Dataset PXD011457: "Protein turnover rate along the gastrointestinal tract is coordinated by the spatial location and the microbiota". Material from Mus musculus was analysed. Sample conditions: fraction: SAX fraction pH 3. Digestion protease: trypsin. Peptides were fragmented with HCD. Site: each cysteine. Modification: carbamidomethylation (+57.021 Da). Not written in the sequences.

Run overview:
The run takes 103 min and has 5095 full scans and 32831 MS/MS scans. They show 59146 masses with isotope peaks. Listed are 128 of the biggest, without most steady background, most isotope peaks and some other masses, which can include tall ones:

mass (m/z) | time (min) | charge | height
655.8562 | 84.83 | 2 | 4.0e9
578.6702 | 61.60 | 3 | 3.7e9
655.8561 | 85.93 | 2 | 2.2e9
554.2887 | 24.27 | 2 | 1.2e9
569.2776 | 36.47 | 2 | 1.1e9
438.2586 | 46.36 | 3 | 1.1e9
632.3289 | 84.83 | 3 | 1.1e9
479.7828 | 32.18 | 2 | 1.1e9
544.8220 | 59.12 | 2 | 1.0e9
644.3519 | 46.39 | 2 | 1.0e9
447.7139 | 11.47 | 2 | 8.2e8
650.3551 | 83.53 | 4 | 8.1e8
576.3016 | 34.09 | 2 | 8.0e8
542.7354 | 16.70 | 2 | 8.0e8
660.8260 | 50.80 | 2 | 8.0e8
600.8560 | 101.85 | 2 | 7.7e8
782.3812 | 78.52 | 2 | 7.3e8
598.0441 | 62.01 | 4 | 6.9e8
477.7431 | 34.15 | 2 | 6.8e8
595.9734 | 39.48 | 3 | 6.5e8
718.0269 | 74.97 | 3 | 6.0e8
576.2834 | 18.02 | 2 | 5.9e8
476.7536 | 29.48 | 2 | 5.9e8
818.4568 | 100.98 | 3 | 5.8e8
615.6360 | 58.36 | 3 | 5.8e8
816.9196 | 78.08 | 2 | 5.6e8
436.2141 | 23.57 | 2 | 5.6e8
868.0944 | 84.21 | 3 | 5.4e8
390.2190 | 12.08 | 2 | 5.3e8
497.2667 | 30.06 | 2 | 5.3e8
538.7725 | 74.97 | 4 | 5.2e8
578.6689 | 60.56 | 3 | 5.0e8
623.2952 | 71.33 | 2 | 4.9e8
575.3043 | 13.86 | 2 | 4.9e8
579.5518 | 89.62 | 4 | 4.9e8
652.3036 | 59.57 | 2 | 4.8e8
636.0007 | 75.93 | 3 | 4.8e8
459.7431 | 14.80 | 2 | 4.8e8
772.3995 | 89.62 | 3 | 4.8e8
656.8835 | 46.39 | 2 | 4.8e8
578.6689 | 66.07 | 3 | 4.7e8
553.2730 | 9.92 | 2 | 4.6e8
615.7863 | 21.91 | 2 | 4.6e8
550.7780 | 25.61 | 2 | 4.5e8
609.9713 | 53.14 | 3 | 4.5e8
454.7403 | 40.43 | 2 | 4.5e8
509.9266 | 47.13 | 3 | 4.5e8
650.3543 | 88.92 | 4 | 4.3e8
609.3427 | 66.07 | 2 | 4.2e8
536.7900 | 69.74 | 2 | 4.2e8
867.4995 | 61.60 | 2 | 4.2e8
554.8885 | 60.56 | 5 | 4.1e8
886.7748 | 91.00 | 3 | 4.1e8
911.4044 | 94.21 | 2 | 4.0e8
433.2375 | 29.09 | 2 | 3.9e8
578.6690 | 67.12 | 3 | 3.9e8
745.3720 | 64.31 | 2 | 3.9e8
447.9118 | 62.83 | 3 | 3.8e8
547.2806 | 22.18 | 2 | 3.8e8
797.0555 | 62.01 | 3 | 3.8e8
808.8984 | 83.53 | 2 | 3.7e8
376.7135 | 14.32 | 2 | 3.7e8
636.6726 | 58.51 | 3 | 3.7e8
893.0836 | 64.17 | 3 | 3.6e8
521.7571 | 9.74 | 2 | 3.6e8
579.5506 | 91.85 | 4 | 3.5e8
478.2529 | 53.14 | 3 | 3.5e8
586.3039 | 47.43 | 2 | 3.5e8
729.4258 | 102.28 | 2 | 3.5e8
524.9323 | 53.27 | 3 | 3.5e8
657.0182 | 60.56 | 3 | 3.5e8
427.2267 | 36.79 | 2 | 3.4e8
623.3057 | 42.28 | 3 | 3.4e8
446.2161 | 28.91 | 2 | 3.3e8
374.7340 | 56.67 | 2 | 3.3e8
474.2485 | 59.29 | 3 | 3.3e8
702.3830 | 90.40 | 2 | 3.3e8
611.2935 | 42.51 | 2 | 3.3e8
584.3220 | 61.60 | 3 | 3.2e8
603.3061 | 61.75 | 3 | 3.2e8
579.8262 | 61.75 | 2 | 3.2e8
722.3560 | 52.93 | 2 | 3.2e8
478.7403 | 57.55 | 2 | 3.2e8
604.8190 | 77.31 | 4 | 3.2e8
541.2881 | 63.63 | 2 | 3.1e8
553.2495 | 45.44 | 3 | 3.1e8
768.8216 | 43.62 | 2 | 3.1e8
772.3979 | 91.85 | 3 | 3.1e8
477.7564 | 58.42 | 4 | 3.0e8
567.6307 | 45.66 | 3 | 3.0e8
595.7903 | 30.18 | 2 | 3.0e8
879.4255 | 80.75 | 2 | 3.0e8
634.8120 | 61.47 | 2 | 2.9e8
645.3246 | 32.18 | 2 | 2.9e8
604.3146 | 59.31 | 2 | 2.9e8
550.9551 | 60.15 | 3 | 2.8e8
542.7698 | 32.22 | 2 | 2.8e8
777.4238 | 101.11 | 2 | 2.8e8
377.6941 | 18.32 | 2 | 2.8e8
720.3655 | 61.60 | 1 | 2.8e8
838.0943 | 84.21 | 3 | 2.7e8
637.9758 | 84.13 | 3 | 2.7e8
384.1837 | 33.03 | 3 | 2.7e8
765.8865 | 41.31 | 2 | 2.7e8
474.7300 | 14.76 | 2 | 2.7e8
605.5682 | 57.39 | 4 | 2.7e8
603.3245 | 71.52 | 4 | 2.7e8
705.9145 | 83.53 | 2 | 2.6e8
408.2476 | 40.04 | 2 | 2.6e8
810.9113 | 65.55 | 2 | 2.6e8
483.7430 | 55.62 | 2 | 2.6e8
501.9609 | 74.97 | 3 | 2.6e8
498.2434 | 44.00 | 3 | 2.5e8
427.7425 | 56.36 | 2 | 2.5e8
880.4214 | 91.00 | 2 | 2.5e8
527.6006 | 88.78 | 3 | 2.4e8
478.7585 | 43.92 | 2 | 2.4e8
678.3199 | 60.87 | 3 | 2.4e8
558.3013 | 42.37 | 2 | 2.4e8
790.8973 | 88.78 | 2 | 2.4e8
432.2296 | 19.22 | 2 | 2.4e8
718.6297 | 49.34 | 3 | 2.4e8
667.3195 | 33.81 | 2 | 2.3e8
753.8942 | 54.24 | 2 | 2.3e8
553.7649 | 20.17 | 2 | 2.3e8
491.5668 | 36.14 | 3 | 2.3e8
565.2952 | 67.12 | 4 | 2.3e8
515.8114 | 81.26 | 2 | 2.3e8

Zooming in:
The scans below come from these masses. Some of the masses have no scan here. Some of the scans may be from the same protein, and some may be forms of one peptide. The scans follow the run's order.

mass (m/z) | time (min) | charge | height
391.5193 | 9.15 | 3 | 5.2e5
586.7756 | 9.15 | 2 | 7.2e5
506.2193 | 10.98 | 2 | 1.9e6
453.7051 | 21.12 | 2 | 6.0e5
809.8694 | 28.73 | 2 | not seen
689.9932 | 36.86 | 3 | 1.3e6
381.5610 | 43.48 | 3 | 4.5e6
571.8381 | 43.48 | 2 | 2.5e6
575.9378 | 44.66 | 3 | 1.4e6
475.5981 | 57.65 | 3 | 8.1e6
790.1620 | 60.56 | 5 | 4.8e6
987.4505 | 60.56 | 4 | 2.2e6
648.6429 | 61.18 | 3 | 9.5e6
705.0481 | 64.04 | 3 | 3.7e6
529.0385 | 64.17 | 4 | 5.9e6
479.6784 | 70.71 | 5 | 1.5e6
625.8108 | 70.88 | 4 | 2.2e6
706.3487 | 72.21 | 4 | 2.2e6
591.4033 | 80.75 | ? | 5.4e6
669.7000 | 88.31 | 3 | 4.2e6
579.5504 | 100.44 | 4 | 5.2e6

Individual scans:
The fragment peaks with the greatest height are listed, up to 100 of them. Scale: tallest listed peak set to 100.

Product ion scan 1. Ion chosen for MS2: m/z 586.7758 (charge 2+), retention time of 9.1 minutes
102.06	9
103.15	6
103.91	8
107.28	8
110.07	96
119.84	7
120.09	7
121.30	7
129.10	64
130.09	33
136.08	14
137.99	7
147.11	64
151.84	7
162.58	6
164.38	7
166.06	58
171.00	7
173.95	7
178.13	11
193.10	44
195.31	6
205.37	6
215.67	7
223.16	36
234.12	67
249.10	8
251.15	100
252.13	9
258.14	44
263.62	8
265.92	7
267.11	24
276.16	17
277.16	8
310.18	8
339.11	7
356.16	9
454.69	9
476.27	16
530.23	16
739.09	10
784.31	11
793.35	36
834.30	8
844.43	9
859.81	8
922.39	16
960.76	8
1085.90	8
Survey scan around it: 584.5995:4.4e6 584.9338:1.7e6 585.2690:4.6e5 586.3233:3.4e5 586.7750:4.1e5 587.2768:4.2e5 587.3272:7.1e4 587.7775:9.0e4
Peptide call: LHESDDSLEK (confident, 99%)
Peak assignments: y1 = 147.11, y2 = 276.16, y4 = 476.27, y7 = 793.35, y8 = 922.39, y9++ = 530.23, b2 = 251.15, b7 = 784.31, y1-H2O = 129.10, y1-NH3 = 130.09, y2-H2O = 258.14, a2 = 223.16, internal HE-H2O = 249.10, internal HE = 267.11, imm(E) = 102.06, imm(H) = 110.07

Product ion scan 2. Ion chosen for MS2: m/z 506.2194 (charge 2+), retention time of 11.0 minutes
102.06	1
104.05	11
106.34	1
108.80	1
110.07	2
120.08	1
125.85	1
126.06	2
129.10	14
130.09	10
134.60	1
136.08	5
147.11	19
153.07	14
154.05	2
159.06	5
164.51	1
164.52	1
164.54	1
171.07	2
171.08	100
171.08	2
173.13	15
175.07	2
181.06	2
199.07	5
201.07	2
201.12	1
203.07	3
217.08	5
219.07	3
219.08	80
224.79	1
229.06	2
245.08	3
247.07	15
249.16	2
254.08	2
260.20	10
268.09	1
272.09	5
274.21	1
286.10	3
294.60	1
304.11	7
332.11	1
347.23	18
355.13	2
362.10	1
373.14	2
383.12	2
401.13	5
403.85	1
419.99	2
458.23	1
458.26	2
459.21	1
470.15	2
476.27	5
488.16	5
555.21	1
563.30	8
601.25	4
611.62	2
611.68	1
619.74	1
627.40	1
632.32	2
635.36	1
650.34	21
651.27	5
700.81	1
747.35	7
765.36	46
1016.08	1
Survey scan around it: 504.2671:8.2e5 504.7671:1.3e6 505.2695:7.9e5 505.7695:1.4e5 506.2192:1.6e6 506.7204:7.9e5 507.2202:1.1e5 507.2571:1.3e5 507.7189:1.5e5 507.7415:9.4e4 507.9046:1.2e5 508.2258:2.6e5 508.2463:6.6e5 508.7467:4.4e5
Peptide call: DMDSSESLK (confident, 99%)
Peak assignments: y1 = 147.11, y2 = 260.20, y3 = 347.23, y4 = 476.27, y5 = 563.30, y6 = 650.34, y7 = 765.36, b2 = 247.07, b3 = 362.10, y1-H2O = 129.10, y1-NH3 = 130.09, y4-H2O = 458.26, y6-H2O = 632.32, y7-H2O = 747.35, b2-H2O = 229.06, a2 = 219.08, internal SL-CO = 173.13, internal SS = 175.07, internal SE-H2O = 199.07, internal SL = 201.12, internal DS = 203.07, internal SE = 217.08, internal SSE-H2O = 286.10, internal SSE = 304.11, imm(E) = 102.06, imm(M) = 104.05

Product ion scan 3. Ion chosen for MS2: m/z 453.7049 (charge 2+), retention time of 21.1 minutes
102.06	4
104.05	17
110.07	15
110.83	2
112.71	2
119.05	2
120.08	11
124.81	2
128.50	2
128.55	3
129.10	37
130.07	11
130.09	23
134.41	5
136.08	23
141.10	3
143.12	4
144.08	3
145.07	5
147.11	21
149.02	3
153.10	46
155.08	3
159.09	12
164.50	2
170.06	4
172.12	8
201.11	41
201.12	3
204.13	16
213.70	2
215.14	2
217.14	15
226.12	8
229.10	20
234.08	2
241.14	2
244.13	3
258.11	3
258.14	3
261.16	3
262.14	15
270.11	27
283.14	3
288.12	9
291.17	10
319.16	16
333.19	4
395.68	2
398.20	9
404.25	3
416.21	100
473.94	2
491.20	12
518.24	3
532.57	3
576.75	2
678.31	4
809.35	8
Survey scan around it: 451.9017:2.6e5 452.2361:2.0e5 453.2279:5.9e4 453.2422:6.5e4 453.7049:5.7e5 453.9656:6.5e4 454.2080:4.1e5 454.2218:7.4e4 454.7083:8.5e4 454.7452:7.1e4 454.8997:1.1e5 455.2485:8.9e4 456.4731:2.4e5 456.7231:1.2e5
Peptide call: PMFDPGDK (confident, 99%)
Peak assignments: y1 = 147.11, y2 = 262.14, y3 = 319.16, y4 = 416.21, y6 = 678.31, y7 = 809.35, b2 = 229.10, b4 = 491.20, y1-H2O = 129.10, y1-NH3 = 130.09, y2-H2O = 244.13, y4-H2O = 398.20, a2 = 201.11, internal PG = 155.08, internal DPG = 270.11, imm(M) = 104.05, imm(F) = 120.08

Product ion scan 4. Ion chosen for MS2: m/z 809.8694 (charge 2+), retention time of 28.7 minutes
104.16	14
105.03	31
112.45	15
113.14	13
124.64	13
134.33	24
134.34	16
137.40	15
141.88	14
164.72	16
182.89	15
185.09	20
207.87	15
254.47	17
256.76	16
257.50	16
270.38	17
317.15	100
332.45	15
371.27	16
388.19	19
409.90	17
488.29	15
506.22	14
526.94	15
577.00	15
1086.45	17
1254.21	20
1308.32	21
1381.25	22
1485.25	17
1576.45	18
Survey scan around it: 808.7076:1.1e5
Peptide call: unassigned

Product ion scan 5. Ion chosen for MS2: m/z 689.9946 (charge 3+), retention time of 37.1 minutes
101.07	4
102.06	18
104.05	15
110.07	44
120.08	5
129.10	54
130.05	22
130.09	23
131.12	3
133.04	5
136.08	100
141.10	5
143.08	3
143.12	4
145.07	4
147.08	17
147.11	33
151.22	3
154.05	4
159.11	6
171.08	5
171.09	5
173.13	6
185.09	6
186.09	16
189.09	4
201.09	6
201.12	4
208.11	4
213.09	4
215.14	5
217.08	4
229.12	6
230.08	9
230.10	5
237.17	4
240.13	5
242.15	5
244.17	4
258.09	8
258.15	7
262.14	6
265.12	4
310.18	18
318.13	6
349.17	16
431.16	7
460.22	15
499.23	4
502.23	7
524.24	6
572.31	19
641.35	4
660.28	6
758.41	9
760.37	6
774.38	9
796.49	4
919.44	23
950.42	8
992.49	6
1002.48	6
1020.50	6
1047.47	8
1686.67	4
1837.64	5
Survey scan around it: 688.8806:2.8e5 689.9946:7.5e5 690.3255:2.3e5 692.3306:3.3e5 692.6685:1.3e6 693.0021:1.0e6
Peptide call: HYRAIYDTPCIQAESDK at M+1 (confident, 99%)
Peak assignments: y1 = 147.11, y2 = 262.14, y3 = 349.17, y8 = 950.42, y9 = 1047.47, y9++ = 524.24, b3++ = 229.12, b5 = 641.35, b7 = 919.44, b7++ = 460.22, b8 = 1020.50, y1-H2O = 129.10, y1-NH3 = 130.09, y6-NH3 = 660.28, b8-H2O = 1002.48, b8-NH3++ = 502.23, a8 = 992.49, internal DT-CO = 189.09, internal AE = 201.09, internal DT = 217.08, internal PC-CO = 230.10, internal IQ = 242.15, internal PC = 258.09, imm(Q) = 101.07, imm(E) = 102.06, imm(H) = 110.07, imm(C(cam)) = 133.04, imm(Y) = 136.08

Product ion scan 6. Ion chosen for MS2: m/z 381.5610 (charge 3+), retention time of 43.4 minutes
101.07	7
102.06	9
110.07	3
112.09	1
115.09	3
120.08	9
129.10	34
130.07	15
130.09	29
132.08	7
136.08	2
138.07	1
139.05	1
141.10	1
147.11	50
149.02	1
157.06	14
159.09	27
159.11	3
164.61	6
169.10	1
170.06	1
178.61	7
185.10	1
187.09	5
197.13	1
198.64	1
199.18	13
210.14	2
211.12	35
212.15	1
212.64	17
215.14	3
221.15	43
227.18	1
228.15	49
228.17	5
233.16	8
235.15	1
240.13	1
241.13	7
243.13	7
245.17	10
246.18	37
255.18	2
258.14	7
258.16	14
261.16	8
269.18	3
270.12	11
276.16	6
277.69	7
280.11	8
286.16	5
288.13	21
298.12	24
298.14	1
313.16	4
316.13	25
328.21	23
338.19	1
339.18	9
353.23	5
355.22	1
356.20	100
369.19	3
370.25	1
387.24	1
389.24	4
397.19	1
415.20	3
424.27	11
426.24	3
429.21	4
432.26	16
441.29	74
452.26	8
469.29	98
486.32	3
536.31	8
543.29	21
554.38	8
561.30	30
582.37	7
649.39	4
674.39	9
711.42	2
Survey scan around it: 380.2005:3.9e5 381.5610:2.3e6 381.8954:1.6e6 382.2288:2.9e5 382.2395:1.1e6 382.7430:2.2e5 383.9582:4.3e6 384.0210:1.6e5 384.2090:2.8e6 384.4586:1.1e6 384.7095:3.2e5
Peptide call: ARQLIEWVK (confident, 99%)
Peak assignments: y1 = 147.11, y2 = 246.18, y3 = 432.26, y4 = 561.30, y5 = 674.39, b2 = 228.15, b3 = 356.20, b3++ = 178.61, b4 = 469.29, b4++ = 235.15, b5 = 582.37, b6 = 711.42, y1-H2O = 129.10, y1-NH3 = 130.09, y2-H2O = 228.17, y4-H2O = 543.29, b2-H2O = 210.14, b2-NH3 = 211.12, b3-H2O = 338.19, b3-NH3 = 339.18, b4-NH3 = 452.26, a3 = 328.21, a4 = 441.29, a5 = 554.38, internal LI-CO = 199.18, internal IE-CO = 215.14, internal LI = 227.18, internal IE = 243.13, internal WV-CO = 258.16, internal WV = 286.16, internal EW-CO = 288.13, internal EW-H2O = 298.12, internal EW = 316.13, internal EWV-H2O = 397.19, internal EWV = 415.20, internal IEW = 429.21, imm(Q) = 101.07, imm(E) = 102.06, imm(R-NH3) = 112.09, imm(W) = 159.09

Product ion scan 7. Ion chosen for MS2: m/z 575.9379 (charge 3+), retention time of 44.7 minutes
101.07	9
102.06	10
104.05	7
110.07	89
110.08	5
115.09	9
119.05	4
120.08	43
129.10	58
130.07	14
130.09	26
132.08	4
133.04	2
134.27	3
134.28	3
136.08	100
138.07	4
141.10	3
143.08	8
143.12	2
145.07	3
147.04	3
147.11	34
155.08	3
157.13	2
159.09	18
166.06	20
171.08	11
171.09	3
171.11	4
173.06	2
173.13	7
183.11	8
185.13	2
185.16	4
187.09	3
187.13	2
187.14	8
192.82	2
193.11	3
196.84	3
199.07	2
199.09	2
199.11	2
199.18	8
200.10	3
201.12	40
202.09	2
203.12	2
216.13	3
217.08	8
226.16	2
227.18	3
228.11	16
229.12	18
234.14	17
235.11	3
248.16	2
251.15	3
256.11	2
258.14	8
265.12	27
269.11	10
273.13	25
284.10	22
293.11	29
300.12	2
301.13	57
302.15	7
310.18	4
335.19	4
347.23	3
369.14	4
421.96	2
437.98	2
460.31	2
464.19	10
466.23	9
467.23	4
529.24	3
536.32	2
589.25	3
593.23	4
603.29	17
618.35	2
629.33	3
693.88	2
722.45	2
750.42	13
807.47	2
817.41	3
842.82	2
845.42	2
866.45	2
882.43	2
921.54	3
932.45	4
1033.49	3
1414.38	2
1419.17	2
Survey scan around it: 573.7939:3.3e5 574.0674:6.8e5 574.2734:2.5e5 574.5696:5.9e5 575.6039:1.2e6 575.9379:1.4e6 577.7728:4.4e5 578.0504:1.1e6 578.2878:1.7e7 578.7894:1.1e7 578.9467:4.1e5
Peptide call: YHYEVTDTLHMTSK at M+1 (confident, 99%)
Peak assignments: y1 = 147.11, y2 = 234.14, y3 = 335.19, y4 = 466.23, y5 = 603.29, y5++ = 302.15, y7 = 817.41, y8 = 932.45, y9 = 1033.49, b2 = 301.13, b3 = 464.19, b4 = 593.23, y1-H2O = 129.10, y1-NH3 = 130.09, y2-H2O = 216.13, y3-H2O++ = 159.09, a2 = 273.13, internal VT-CO = 173.13, internal VT-H2O = 183.11, internal TD-H2O = 199.07, internal VT = 201.12, internal TD = 217.08, internal EV = 229.12, internal LH = 251.15, internal YE-CO = 265.12, internal HM = 269.11, internal YE = 293.11, internal DTLH = 467.23, internal HYEV = 529.24, imm(E) = 102.06, imm(M) = 104.05, imm(H) = 110.07, imm(Y) = 136.08

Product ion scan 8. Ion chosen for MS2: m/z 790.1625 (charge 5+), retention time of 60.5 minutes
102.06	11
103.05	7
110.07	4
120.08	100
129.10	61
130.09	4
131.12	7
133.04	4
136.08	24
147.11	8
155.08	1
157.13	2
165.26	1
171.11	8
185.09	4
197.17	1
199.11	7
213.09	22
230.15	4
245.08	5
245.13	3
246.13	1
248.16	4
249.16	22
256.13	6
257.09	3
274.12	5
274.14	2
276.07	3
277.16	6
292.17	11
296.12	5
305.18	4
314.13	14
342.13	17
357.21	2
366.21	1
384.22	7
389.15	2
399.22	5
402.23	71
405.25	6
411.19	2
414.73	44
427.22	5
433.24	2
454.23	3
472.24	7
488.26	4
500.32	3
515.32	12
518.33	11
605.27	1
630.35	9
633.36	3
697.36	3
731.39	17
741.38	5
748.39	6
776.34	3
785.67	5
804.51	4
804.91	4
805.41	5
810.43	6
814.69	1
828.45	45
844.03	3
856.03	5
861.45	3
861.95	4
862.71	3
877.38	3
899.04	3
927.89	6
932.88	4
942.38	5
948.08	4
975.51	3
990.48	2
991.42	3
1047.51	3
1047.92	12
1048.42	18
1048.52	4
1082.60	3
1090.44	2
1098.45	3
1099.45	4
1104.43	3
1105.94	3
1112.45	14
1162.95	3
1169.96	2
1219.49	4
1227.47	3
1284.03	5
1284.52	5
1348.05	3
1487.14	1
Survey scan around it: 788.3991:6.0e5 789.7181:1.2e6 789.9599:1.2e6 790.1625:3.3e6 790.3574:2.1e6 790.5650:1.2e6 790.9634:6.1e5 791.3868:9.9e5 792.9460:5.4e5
Peptide call: IYKLDDPSCPRPECYRSCGSSTPDEFPTDIPGTK at M+1 (confident, 99%)
Peak assignments: y1 = 147.11, y2 = 248.16, y3 = 305.18, y4 = 402.23, y5 = 515.32, y6 = 630.35, y7 = 731.39, y8 = 828.45, y8++ = 414.73, y9 = 975.51, y9++ = 488.26, b2 = 277.16, b3 = 405.25, b4 = 518.33, b5 = 633.36, b6 = 748.39, b20+++ = 814.69, b22+++ = 877.38, b24+++ = 948.08, y1-H2O = 129.10, y1-NH3 = 130.09, y2-H2O = 230.15, y4-H2O = 384.22, y8-H2O = 810.43, b4-H2O = 500.32, a2 = 249.16, internal PG = 155.08, internal TP-CO = 171.11, internal PS = 185.09, internal TP = 199.11, internal DP = 213.09, internal DE = 245.08, internal FP = 245.13, internal PGT = 256.13, internal YK = 292.17, internal TPD-H2O = 296.12, internal TPD = 314.13, internal PDE = 342.13, internal KLD = 357.21, internal PTDI = 427.22, internal KLDD = 472.24, imm(E) = 102.06, imm(F) = 120.08, imm(C(cam)) = 133.04, imm(Y) = 136.08

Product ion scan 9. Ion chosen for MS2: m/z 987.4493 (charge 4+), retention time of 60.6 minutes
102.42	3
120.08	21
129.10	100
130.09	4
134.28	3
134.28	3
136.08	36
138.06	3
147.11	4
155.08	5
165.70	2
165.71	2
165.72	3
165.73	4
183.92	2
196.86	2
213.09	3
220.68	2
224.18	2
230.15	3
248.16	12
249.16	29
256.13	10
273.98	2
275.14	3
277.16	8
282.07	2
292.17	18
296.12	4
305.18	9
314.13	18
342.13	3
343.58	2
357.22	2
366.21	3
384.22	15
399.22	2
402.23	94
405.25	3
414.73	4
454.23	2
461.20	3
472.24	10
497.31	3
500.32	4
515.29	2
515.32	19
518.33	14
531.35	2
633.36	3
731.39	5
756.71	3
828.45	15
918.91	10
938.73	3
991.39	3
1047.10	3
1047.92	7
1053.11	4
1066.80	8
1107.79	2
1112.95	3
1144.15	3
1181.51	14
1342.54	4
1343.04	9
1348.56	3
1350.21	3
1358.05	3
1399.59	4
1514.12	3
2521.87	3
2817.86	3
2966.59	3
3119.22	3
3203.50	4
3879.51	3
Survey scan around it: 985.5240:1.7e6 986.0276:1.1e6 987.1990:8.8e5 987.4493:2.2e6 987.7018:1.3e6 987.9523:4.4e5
Peptide call: IYKLDDPSCPRPECYRSCGSSTPDEFPTDIPGTK at M+1 (fairly confident, 90%)
Peak assignments: y1 = 147.11, y2 = 248.16, y3 = 305.18, y4 = 402.23, y5 = 515.32, y7 = 731.39, y8 = 828.45, y8++ = 414.73, y28+++ = 1066.80, b2 = 277.16, b3 = 405.25, b4 = 518.33, b5 = 633.36, y1-H2O = 129.10, y1-NH3 = 130.09, y2-H2O = 230.15, y4-H2O = 384.22, y5-H2O = 497.31, b4-H2O = 500.32, a2 = 249.16, internal PG = 155.08, internal DP = 213.09, internal PGT = 256.13, internal YK = 292.17, internal TPD-H2O = 296.12, internal TPD = 314.13, internal PDE = 342.13, internal KLD = 357.22, internal FPTD = 461.20, internal KLDD = 472.24, imm(F) = 120.08, imm(Y) = 136.08

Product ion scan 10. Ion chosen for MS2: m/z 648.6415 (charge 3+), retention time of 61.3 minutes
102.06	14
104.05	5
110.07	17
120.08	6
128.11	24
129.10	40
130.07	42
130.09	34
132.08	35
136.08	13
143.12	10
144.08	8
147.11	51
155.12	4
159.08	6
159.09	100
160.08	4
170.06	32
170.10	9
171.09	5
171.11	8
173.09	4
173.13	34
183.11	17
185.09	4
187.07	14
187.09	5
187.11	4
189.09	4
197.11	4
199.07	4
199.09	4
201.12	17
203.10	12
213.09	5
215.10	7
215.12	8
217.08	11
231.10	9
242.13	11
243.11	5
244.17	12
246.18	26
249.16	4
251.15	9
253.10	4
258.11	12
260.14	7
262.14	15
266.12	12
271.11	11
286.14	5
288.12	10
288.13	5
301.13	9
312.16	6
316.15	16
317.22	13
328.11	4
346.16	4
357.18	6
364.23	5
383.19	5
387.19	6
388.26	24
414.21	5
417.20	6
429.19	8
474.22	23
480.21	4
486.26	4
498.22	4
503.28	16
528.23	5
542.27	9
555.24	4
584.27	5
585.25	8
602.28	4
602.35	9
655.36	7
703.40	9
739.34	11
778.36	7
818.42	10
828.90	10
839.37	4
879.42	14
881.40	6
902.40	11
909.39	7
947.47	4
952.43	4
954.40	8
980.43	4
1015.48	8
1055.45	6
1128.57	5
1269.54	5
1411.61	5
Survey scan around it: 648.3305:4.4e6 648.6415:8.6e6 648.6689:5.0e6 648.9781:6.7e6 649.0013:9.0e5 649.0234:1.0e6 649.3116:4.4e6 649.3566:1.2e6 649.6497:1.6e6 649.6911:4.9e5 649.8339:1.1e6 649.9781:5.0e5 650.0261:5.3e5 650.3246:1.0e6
Peptide call: WTTYRSMAEDTVDAAVK (confident, 99%)
Peak assignments: y1 = 147.11, y2 = 246.18, y3 = 317.22, y4 = 388.26, y5 = 503.28, y6 = 602.35, y7 = 703.40, y8 = 818.42, y9 = 947.47, y15++ = 828.90, y16++ = 879.42, b2 = 288.13, y1-H2O = 129.10, y1-NH3 = 130.09, y5-NH3 = 486.26, b5-NH3++ = 346.16, b6-NH3 = 778.36, b7-NH3 = 909.39, b8-NH3 = 980.43, b9-NH3++ = 555.24, a2 = 260.14, internal DAA = 258.11, internal VDA = 286.14, internal DTV = 316.15, internal VDAA = 357.18, imm(E) = 102.06, imm(M) = 104.05, imm(Y) = 136.08, imm(W) = 159.09
Likely interfering peptide: VTEGLTDVILYHQPDDK, 3+, precursor 648.33. Ions: b2 = 201.12, y2 = 262.14, b4 = 387.19, y4 = 474.22, y5 = 602.28, y6 = 739.34, y7 = 902.40, y8 = 1015.48, y9 = 1128.57

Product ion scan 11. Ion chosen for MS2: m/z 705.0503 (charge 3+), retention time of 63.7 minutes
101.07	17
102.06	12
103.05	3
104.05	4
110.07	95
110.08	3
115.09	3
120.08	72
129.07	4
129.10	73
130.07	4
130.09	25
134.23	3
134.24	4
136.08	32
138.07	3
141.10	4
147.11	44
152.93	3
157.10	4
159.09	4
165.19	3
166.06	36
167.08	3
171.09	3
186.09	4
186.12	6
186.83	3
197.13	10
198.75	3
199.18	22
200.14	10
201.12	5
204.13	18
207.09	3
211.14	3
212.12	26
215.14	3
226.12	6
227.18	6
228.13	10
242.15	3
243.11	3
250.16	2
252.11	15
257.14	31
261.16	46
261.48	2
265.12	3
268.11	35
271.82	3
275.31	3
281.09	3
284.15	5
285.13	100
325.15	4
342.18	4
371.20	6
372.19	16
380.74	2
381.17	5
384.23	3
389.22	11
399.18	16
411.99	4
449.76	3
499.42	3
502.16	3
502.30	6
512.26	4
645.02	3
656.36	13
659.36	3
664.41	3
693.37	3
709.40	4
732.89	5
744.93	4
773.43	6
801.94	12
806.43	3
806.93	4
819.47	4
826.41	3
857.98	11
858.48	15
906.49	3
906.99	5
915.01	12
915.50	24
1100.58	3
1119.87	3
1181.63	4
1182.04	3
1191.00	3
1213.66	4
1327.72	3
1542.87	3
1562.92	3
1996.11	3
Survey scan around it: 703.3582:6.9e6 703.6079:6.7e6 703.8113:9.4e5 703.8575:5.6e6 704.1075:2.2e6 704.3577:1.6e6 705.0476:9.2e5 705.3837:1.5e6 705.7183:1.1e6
Peptide call: FHNLNAGPSRTVGLFLQGGK (confident, 99%)
Peak assignments: y1 = 147.11, y2 = 204.13, y3 = 261.16, y4 = 389.22, y5 = 502.30, y8 = 819.47, y17++ = 857.98, y18++ = 915.01, b2 = 285.13, b3 = 399.18, b4 = 512.26, b14++ = 732.89, b15++ = 806.43, y1-H2O = 129.10, y1-NH3 = 130.09, y2-H2O = 186.12, y4-H2O = 371.20, y4-NH3 = 372.19, y18-NH3++ = 906.49, b3-H2O = 381.17, a2 = 257.14, internal AG = 129.07, internal VG = 157.10, internal NA = 186.09, internal NL-CO = 200.14, internal TV = 201.12, internal AGP = 226.12, internal NL = 228.13, internal LQ = 242.15, internal NAG = 243.11, internal HN = 252.11, internal NLN = 342.18, imm(Q) = 101.07, imm(H) = 110.07, imm(F) = 120.08, b15++ isotope = 806.93, y17++ isotope = 858.48, y18-NH3++ isotope = 906.99

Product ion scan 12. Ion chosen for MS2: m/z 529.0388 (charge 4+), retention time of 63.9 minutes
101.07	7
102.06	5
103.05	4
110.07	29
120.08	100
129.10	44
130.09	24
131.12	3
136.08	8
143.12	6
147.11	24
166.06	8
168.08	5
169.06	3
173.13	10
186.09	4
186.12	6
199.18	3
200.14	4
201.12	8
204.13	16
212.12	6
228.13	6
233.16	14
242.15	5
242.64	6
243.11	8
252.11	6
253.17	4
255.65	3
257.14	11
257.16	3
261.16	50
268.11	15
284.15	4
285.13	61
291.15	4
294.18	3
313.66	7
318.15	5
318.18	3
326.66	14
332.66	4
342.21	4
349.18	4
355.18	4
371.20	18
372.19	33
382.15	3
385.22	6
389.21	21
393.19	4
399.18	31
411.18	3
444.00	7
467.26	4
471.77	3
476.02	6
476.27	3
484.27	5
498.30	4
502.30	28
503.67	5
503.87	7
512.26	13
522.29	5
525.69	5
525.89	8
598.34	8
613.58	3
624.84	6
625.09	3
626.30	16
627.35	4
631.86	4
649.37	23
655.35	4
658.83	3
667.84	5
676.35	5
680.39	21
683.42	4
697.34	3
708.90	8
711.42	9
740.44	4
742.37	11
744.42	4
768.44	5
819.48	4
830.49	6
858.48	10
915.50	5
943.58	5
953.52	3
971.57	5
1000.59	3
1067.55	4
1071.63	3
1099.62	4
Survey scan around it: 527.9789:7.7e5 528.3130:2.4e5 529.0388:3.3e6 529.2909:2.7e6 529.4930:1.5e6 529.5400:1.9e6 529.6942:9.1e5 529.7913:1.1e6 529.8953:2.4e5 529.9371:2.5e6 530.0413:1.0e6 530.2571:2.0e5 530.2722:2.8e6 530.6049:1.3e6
The same neutral mass as scan 11, in a different charge state and at about the same time. The peaks in common include scan 11's b3, b4, y1, y2, y3, y4, y5 and y8.
Peptide call: FHNLNAGPSRTVGLFLQGGK (confident, 99%)
Peak assignments: y1 = 147.11, y2 = 204.13, y3 = 261.16, y4 = 389.21, y5 = 502.30, y6 = 649.37, y8 = 819.48, y12++ = 631.86, y13++ = 680.39, y14++ = 708.90, y15++ = 744.42, b2 = 285.13, b3 = 399.18, b4 = 512.26, b5 = 626.30, b5++ = 313.66, b6 = 697.34, b6++ = 349.18, b13++ = 676.35, y1-H2O = 129.10, y1-NH3 = 130.09, y2-H2O = 186.12, y4-H2O = 371.20, y4-NH3 = 372.19, b3-NH3 = 382.15, b13-NH3++ = 667.84, a2 = 257.14, a4 = 484.27, internal TV-CO = 173.13, internal NA = 186.09, internal NL-CO = 200.14, internal TV = 201.12, internal NL = 228.13, internal LQ = 242.15, internal NAG = 243.11, internal HN = 252.11, internal GLF = 318.18, imm(Q) = 101.07, imm(H) = 110.07, imm(F) = 120.08

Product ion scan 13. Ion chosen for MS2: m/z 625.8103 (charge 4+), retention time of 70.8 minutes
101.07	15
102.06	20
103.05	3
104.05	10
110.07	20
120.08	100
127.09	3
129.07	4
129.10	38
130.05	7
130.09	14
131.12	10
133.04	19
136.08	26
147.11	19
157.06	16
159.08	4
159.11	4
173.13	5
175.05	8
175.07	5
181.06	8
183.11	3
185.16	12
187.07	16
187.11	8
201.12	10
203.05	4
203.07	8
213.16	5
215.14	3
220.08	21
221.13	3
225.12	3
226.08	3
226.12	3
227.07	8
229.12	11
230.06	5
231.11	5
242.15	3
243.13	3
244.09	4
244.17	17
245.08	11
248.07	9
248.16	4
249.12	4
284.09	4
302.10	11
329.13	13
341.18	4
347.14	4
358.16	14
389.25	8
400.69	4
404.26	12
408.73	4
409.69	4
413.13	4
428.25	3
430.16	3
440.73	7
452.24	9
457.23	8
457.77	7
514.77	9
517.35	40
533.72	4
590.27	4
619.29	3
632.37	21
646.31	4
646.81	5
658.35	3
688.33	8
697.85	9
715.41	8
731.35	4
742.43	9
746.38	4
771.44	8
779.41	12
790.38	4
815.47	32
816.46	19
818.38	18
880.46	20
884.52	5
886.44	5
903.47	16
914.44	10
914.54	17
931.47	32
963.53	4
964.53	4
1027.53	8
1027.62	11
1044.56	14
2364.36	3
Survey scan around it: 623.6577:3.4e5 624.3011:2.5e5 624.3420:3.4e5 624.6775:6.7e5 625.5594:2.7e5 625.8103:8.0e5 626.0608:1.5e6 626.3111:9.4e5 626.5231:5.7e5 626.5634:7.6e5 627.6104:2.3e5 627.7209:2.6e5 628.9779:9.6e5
Peptide call: CSVIRDSLLQDGEFTM[Oxidation]DLRTK (confident, 99%)
Peak assignments: y1 = 147.11, y2 = 248.16, y3 = 404.26, y4 = 517.35, y5 = 632.37, y6 = 779.41, y7 = 880.46, y7++ = 440.73, y8 = 1027.53, b2 = 248.07, b3 = 347.14, b6 = 731.35, b7 = 818.38, b7++ = 409.69, b8 = 931.47, b9 = 1044.56, y1-H2O = 129.10, y1-NH3 = 130.09, y6-CH4SO = 715.41, y7-CH4SO = 816.46, y7-CH4SO++ = 408.73, y8-CH4SO = 963.53, b2-H2O = 230.06, b3-H2O = 329.13, b7-H2O++ = 400.69, b8-NH3 = 914.44, b8-H2O++ = 457.23, a1 = 133.04, a2 = 220.08, a7 = 790.38, a8 = 903.47, internal GE-CO = 159.08, internal SV-CO = 159.11, internal SL-CO = 173.13, internal DS-CO = 175.07, internal SL-H2O = 183.11, internal VI-CO = 185.16, internal GE = 187.07, internal SV = 187.11, internal SL = 201.12, internal DS = 203.07, internal VI = 213.16, internal FT-CO = 221.13, internal DL = 229.12, internal FT-H2O = 231.11, internal LQ = 242.15, internal QD = 244.09, internal FT = 249.12, internal DGE-H2O = 284.09, internal DGE = 302.10, internal QDGE = 430.16, imm(Q) = 101.07, imm(E) = 102.06, imm(M) = 104.05, imm(F) = 120.08, y8-CH4SO isotope = 964.53

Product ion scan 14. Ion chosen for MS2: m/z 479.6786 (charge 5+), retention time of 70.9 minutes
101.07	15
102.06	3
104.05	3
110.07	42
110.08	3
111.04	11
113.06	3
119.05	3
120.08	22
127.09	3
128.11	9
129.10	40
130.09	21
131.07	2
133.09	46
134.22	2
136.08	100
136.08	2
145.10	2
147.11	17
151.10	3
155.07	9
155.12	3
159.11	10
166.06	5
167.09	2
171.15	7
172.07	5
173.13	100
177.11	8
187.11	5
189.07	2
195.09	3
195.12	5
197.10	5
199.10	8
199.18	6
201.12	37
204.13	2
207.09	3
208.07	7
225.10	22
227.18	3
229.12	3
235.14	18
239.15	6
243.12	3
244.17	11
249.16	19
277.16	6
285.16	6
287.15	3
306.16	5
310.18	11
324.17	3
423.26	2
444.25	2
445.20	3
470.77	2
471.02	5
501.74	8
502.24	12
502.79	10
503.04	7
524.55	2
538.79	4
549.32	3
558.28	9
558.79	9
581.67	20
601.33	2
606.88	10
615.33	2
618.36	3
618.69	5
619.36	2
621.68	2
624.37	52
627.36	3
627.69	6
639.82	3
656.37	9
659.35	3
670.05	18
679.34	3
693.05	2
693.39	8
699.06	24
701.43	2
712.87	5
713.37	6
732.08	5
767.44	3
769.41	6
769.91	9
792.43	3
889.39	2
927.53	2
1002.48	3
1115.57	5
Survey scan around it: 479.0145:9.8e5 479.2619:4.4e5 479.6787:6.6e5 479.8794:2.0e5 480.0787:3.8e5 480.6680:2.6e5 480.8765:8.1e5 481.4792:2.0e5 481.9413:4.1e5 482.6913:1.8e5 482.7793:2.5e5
Peptide call: TVVSHPRYLELLERTSRPLK (fairly confident, 90%)
Peak assignments: y1 = 147.11, y6 = 701.43, y10++ = 606.88, y15+++ = 624.37, y16+++ = 670.05, y17+++ = 699.06, y18+++ = 732.08, b2 = 201.12, y1-H2O = 129.10, y1-NH3 = 130.09, y15-NH3++ = 927.53, a2 = 173.13, internal VS-CO = 159.11, internal VS = 187.11, internal SH-CO = 197.10, internal LL-CO = 199.18, internal SH-H2O = 207.09, internal SH = 225.10, internal LL = 227.18, internal YL-CO = 249.16, internal YL = 277.16, internal VSH-H2O = 306.16, internal VSH = 324.17, internal PRYLE = 659.35, imm(E) = 102.06, imm(H) = 110.07, imm(Y) = 136.08

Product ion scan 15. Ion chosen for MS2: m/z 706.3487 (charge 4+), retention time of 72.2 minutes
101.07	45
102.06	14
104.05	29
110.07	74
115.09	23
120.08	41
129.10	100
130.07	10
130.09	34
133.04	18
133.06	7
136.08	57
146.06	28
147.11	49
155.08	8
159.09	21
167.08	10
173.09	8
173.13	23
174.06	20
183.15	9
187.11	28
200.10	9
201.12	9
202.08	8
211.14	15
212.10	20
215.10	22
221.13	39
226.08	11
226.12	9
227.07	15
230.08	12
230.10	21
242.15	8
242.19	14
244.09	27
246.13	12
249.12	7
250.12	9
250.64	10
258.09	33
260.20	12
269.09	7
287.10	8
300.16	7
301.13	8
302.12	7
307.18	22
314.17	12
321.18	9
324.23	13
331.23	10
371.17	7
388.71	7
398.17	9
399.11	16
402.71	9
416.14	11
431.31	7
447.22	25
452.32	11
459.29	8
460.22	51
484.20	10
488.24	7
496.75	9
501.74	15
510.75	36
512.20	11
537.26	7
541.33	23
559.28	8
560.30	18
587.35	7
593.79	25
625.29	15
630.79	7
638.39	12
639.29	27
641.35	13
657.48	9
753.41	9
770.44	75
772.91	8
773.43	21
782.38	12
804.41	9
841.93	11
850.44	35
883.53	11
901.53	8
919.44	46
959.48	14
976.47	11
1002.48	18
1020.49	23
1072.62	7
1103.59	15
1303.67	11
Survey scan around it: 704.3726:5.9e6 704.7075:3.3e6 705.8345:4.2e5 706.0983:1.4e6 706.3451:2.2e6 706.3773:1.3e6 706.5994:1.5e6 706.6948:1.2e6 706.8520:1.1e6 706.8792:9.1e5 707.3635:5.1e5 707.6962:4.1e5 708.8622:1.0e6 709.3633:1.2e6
Peptide call: HYRAIYDTPCIQAESDKWQQALK at M+1 (confident, 99%)
Peak assignments: y1 = 147.11, y2 = 260.20, y3 = 331.23, y4 = 459.29, y5 = 587.35, y6 = 773.43, y7 = 901.53, y9 = 1103.59, y11 = 1303.67, y13++ = 772.91, b2 = 301.13, b5 = 641.35, b5++ = 321.18, b6 = 804.41, b6++ = 402.71, b7 = 919.44, b7++ = 460.22, b8 = 1020.49, b8++ = 510.75, b9++ = 559.28, b10++ = 639.29, y1-H2O = 129.10, y1-NH3 = 130.09, y2-H2O = 242.19, b8-H2O = 1002.48, b8-H2O++ = 501.74, internal PCI = 371.17, imm(Q) = 101.07, imm(E) = 102.06, imm(H) = 110.07, imm(C(cam)) = 133.04, imm(Y) = 136.08, imm(W) = 159.09

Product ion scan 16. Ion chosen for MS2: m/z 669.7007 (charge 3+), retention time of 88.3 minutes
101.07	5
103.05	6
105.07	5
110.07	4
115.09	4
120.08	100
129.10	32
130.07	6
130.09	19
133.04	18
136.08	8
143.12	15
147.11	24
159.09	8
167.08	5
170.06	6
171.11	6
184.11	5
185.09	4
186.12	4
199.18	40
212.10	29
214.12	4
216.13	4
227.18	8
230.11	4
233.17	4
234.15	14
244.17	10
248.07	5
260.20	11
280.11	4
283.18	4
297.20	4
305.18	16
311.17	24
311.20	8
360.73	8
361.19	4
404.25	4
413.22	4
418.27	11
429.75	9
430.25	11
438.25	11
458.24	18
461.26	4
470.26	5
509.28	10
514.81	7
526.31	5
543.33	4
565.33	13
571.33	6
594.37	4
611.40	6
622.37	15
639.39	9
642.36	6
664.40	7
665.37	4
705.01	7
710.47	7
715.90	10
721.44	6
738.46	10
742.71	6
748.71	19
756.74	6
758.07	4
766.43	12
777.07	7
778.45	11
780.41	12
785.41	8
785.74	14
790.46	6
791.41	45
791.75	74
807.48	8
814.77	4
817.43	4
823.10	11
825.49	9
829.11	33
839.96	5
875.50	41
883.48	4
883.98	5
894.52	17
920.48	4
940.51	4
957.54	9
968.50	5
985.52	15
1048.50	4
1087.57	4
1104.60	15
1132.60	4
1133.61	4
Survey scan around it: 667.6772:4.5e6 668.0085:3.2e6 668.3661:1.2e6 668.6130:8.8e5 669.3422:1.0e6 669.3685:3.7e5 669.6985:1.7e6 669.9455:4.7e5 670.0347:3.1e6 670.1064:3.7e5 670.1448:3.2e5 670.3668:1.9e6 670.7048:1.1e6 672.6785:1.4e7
Peptide call: QAVRAIVSCFPNVFIASK (confident, 99%)
Peak assignments: y1 = 147.11, y2 = 234.15, y3 = 305.18, y4 = 418.27, y5 = 565.33, y6 = 664.40, y7 = 778.45, y8 = 875.50, y8++ = 438.25, b5 = 526.31, b6 = 639.39, b7 = 738.46, b8 = 825.49, b9 = 985.52, b10 = 1132.60, y1-H2O = 129.10, y1-NH3 = 130.09, y2-H2O = 216.13, b5-NH3 = 509.28, b6-NH3 = 622.37, b6-H2O++ = 311.20, b7-NH3 = 721.44, b7-H2O++ = 360.73, b8-H2O = 807.48, b8-H2O++ = 404.25, b9-NH3 = 968.50, a1 = 101.07, a6 = 611.40, a7 = 710.47, a10 = 1104.60, internal PNV = 311.17, internal NVF = 361.19, internal FPNV = 458.24, internal PNVFI = 571.33, internal PNVFIA = 642.36, imm(F) = 120.08, imm(C(cam)) = 133.04, b10 isotope = 1133.61

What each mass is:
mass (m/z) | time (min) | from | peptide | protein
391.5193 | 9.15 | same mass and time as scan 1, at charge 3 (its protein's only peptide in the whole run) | LHESDDSLEK | Ric8b (rests on one peptide)
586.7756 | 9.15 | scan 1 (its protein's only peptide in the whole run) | LHESDDSLEK | Ric8b (rests on one peptide)
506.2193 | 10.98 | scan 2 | DMDSSESLK | Kri1
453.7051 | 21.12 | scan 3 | PMFDPGDK | Kri1
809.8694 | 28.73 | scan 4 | unknown | -
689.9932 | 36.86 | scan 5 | HYRAIYDTPCIQAESDK at M+1 | Psmd12
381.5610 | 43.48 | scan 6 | ARQLIEWVK | Gcnt3
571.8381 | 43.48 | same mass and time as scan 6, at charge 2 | ARQLIEWVK | Gcnt3
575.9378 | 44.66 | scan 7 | YHYEVTDTLHMTSK at M+1 | Gcnt3
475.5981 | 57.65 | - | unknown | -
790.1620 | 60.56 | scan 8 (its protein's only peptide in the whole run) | IYKLDDPSCPRPECYRSCGSSTPDEFPTDIPGTK at M+1 | Eif2s3x (rests on one peptide)
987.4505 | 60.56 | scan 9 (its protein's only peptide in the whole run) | IYKLDDPSCPRPECYRSCGSSTPDEFPTDIPGTK at M+1 | Eif2s3x (rests on one peptide)
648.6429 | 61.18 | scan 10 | WTTYRSMAEDTVDAAVK | Gpd2
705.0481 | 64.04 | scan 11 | FHNLNAGPSRTVGLFLQGGK | Gpd2
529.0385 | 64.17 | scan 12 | FHNLNAGPSRTVGLFLQGGK | Gpd2
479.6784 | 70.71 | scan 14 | TVVSHPRYLELLERTSRPLK | Cluh
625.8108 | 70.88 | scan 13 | CSVIRDSLLQDGEFTM[Oxidation]DLRTK | Pfn1
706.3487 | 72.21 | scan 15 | HYRAIYDTPCIQAESDKWQQALK at M+1 | Psmd12
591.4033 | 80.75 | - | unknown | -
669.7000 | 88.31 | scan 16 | QAVRAIVSCFPNVFIASK | Gcnt3
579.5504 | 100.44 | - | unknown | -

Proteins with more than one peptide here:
- Scans 2 and 3: 2 peptides of Protein KRI1 homolog (Kri1, Q8VDQ9). These scans cover residues 217-225 and 493-500 of its 704 residues.
- Scans 5 and 15: 2 peptides of 26S proteasome non-ATPase regulatory subunit 12 (Psmd12, Q9D8W5). These scans cover residues 246-268 of its 456 residues.
- Scans 6, 7 and 16: 3 peptides of Beta-1,3-galactosyl-O-glycosyl-glycoprotein beta-1,6-N-acetylglucosaminyltransferase 3 (Gcnt3, Q5JCT0). These scans cover residues 174-191, 267-280 and 314-322 of its 437 residues.
- Scans 10, 11 and 12: 2 peptides of Glycerol-3-phosphate dehydrogenase, mitochondrial (Gpd2, Q64521). These scans cover residues 437-473 of its 727 residues.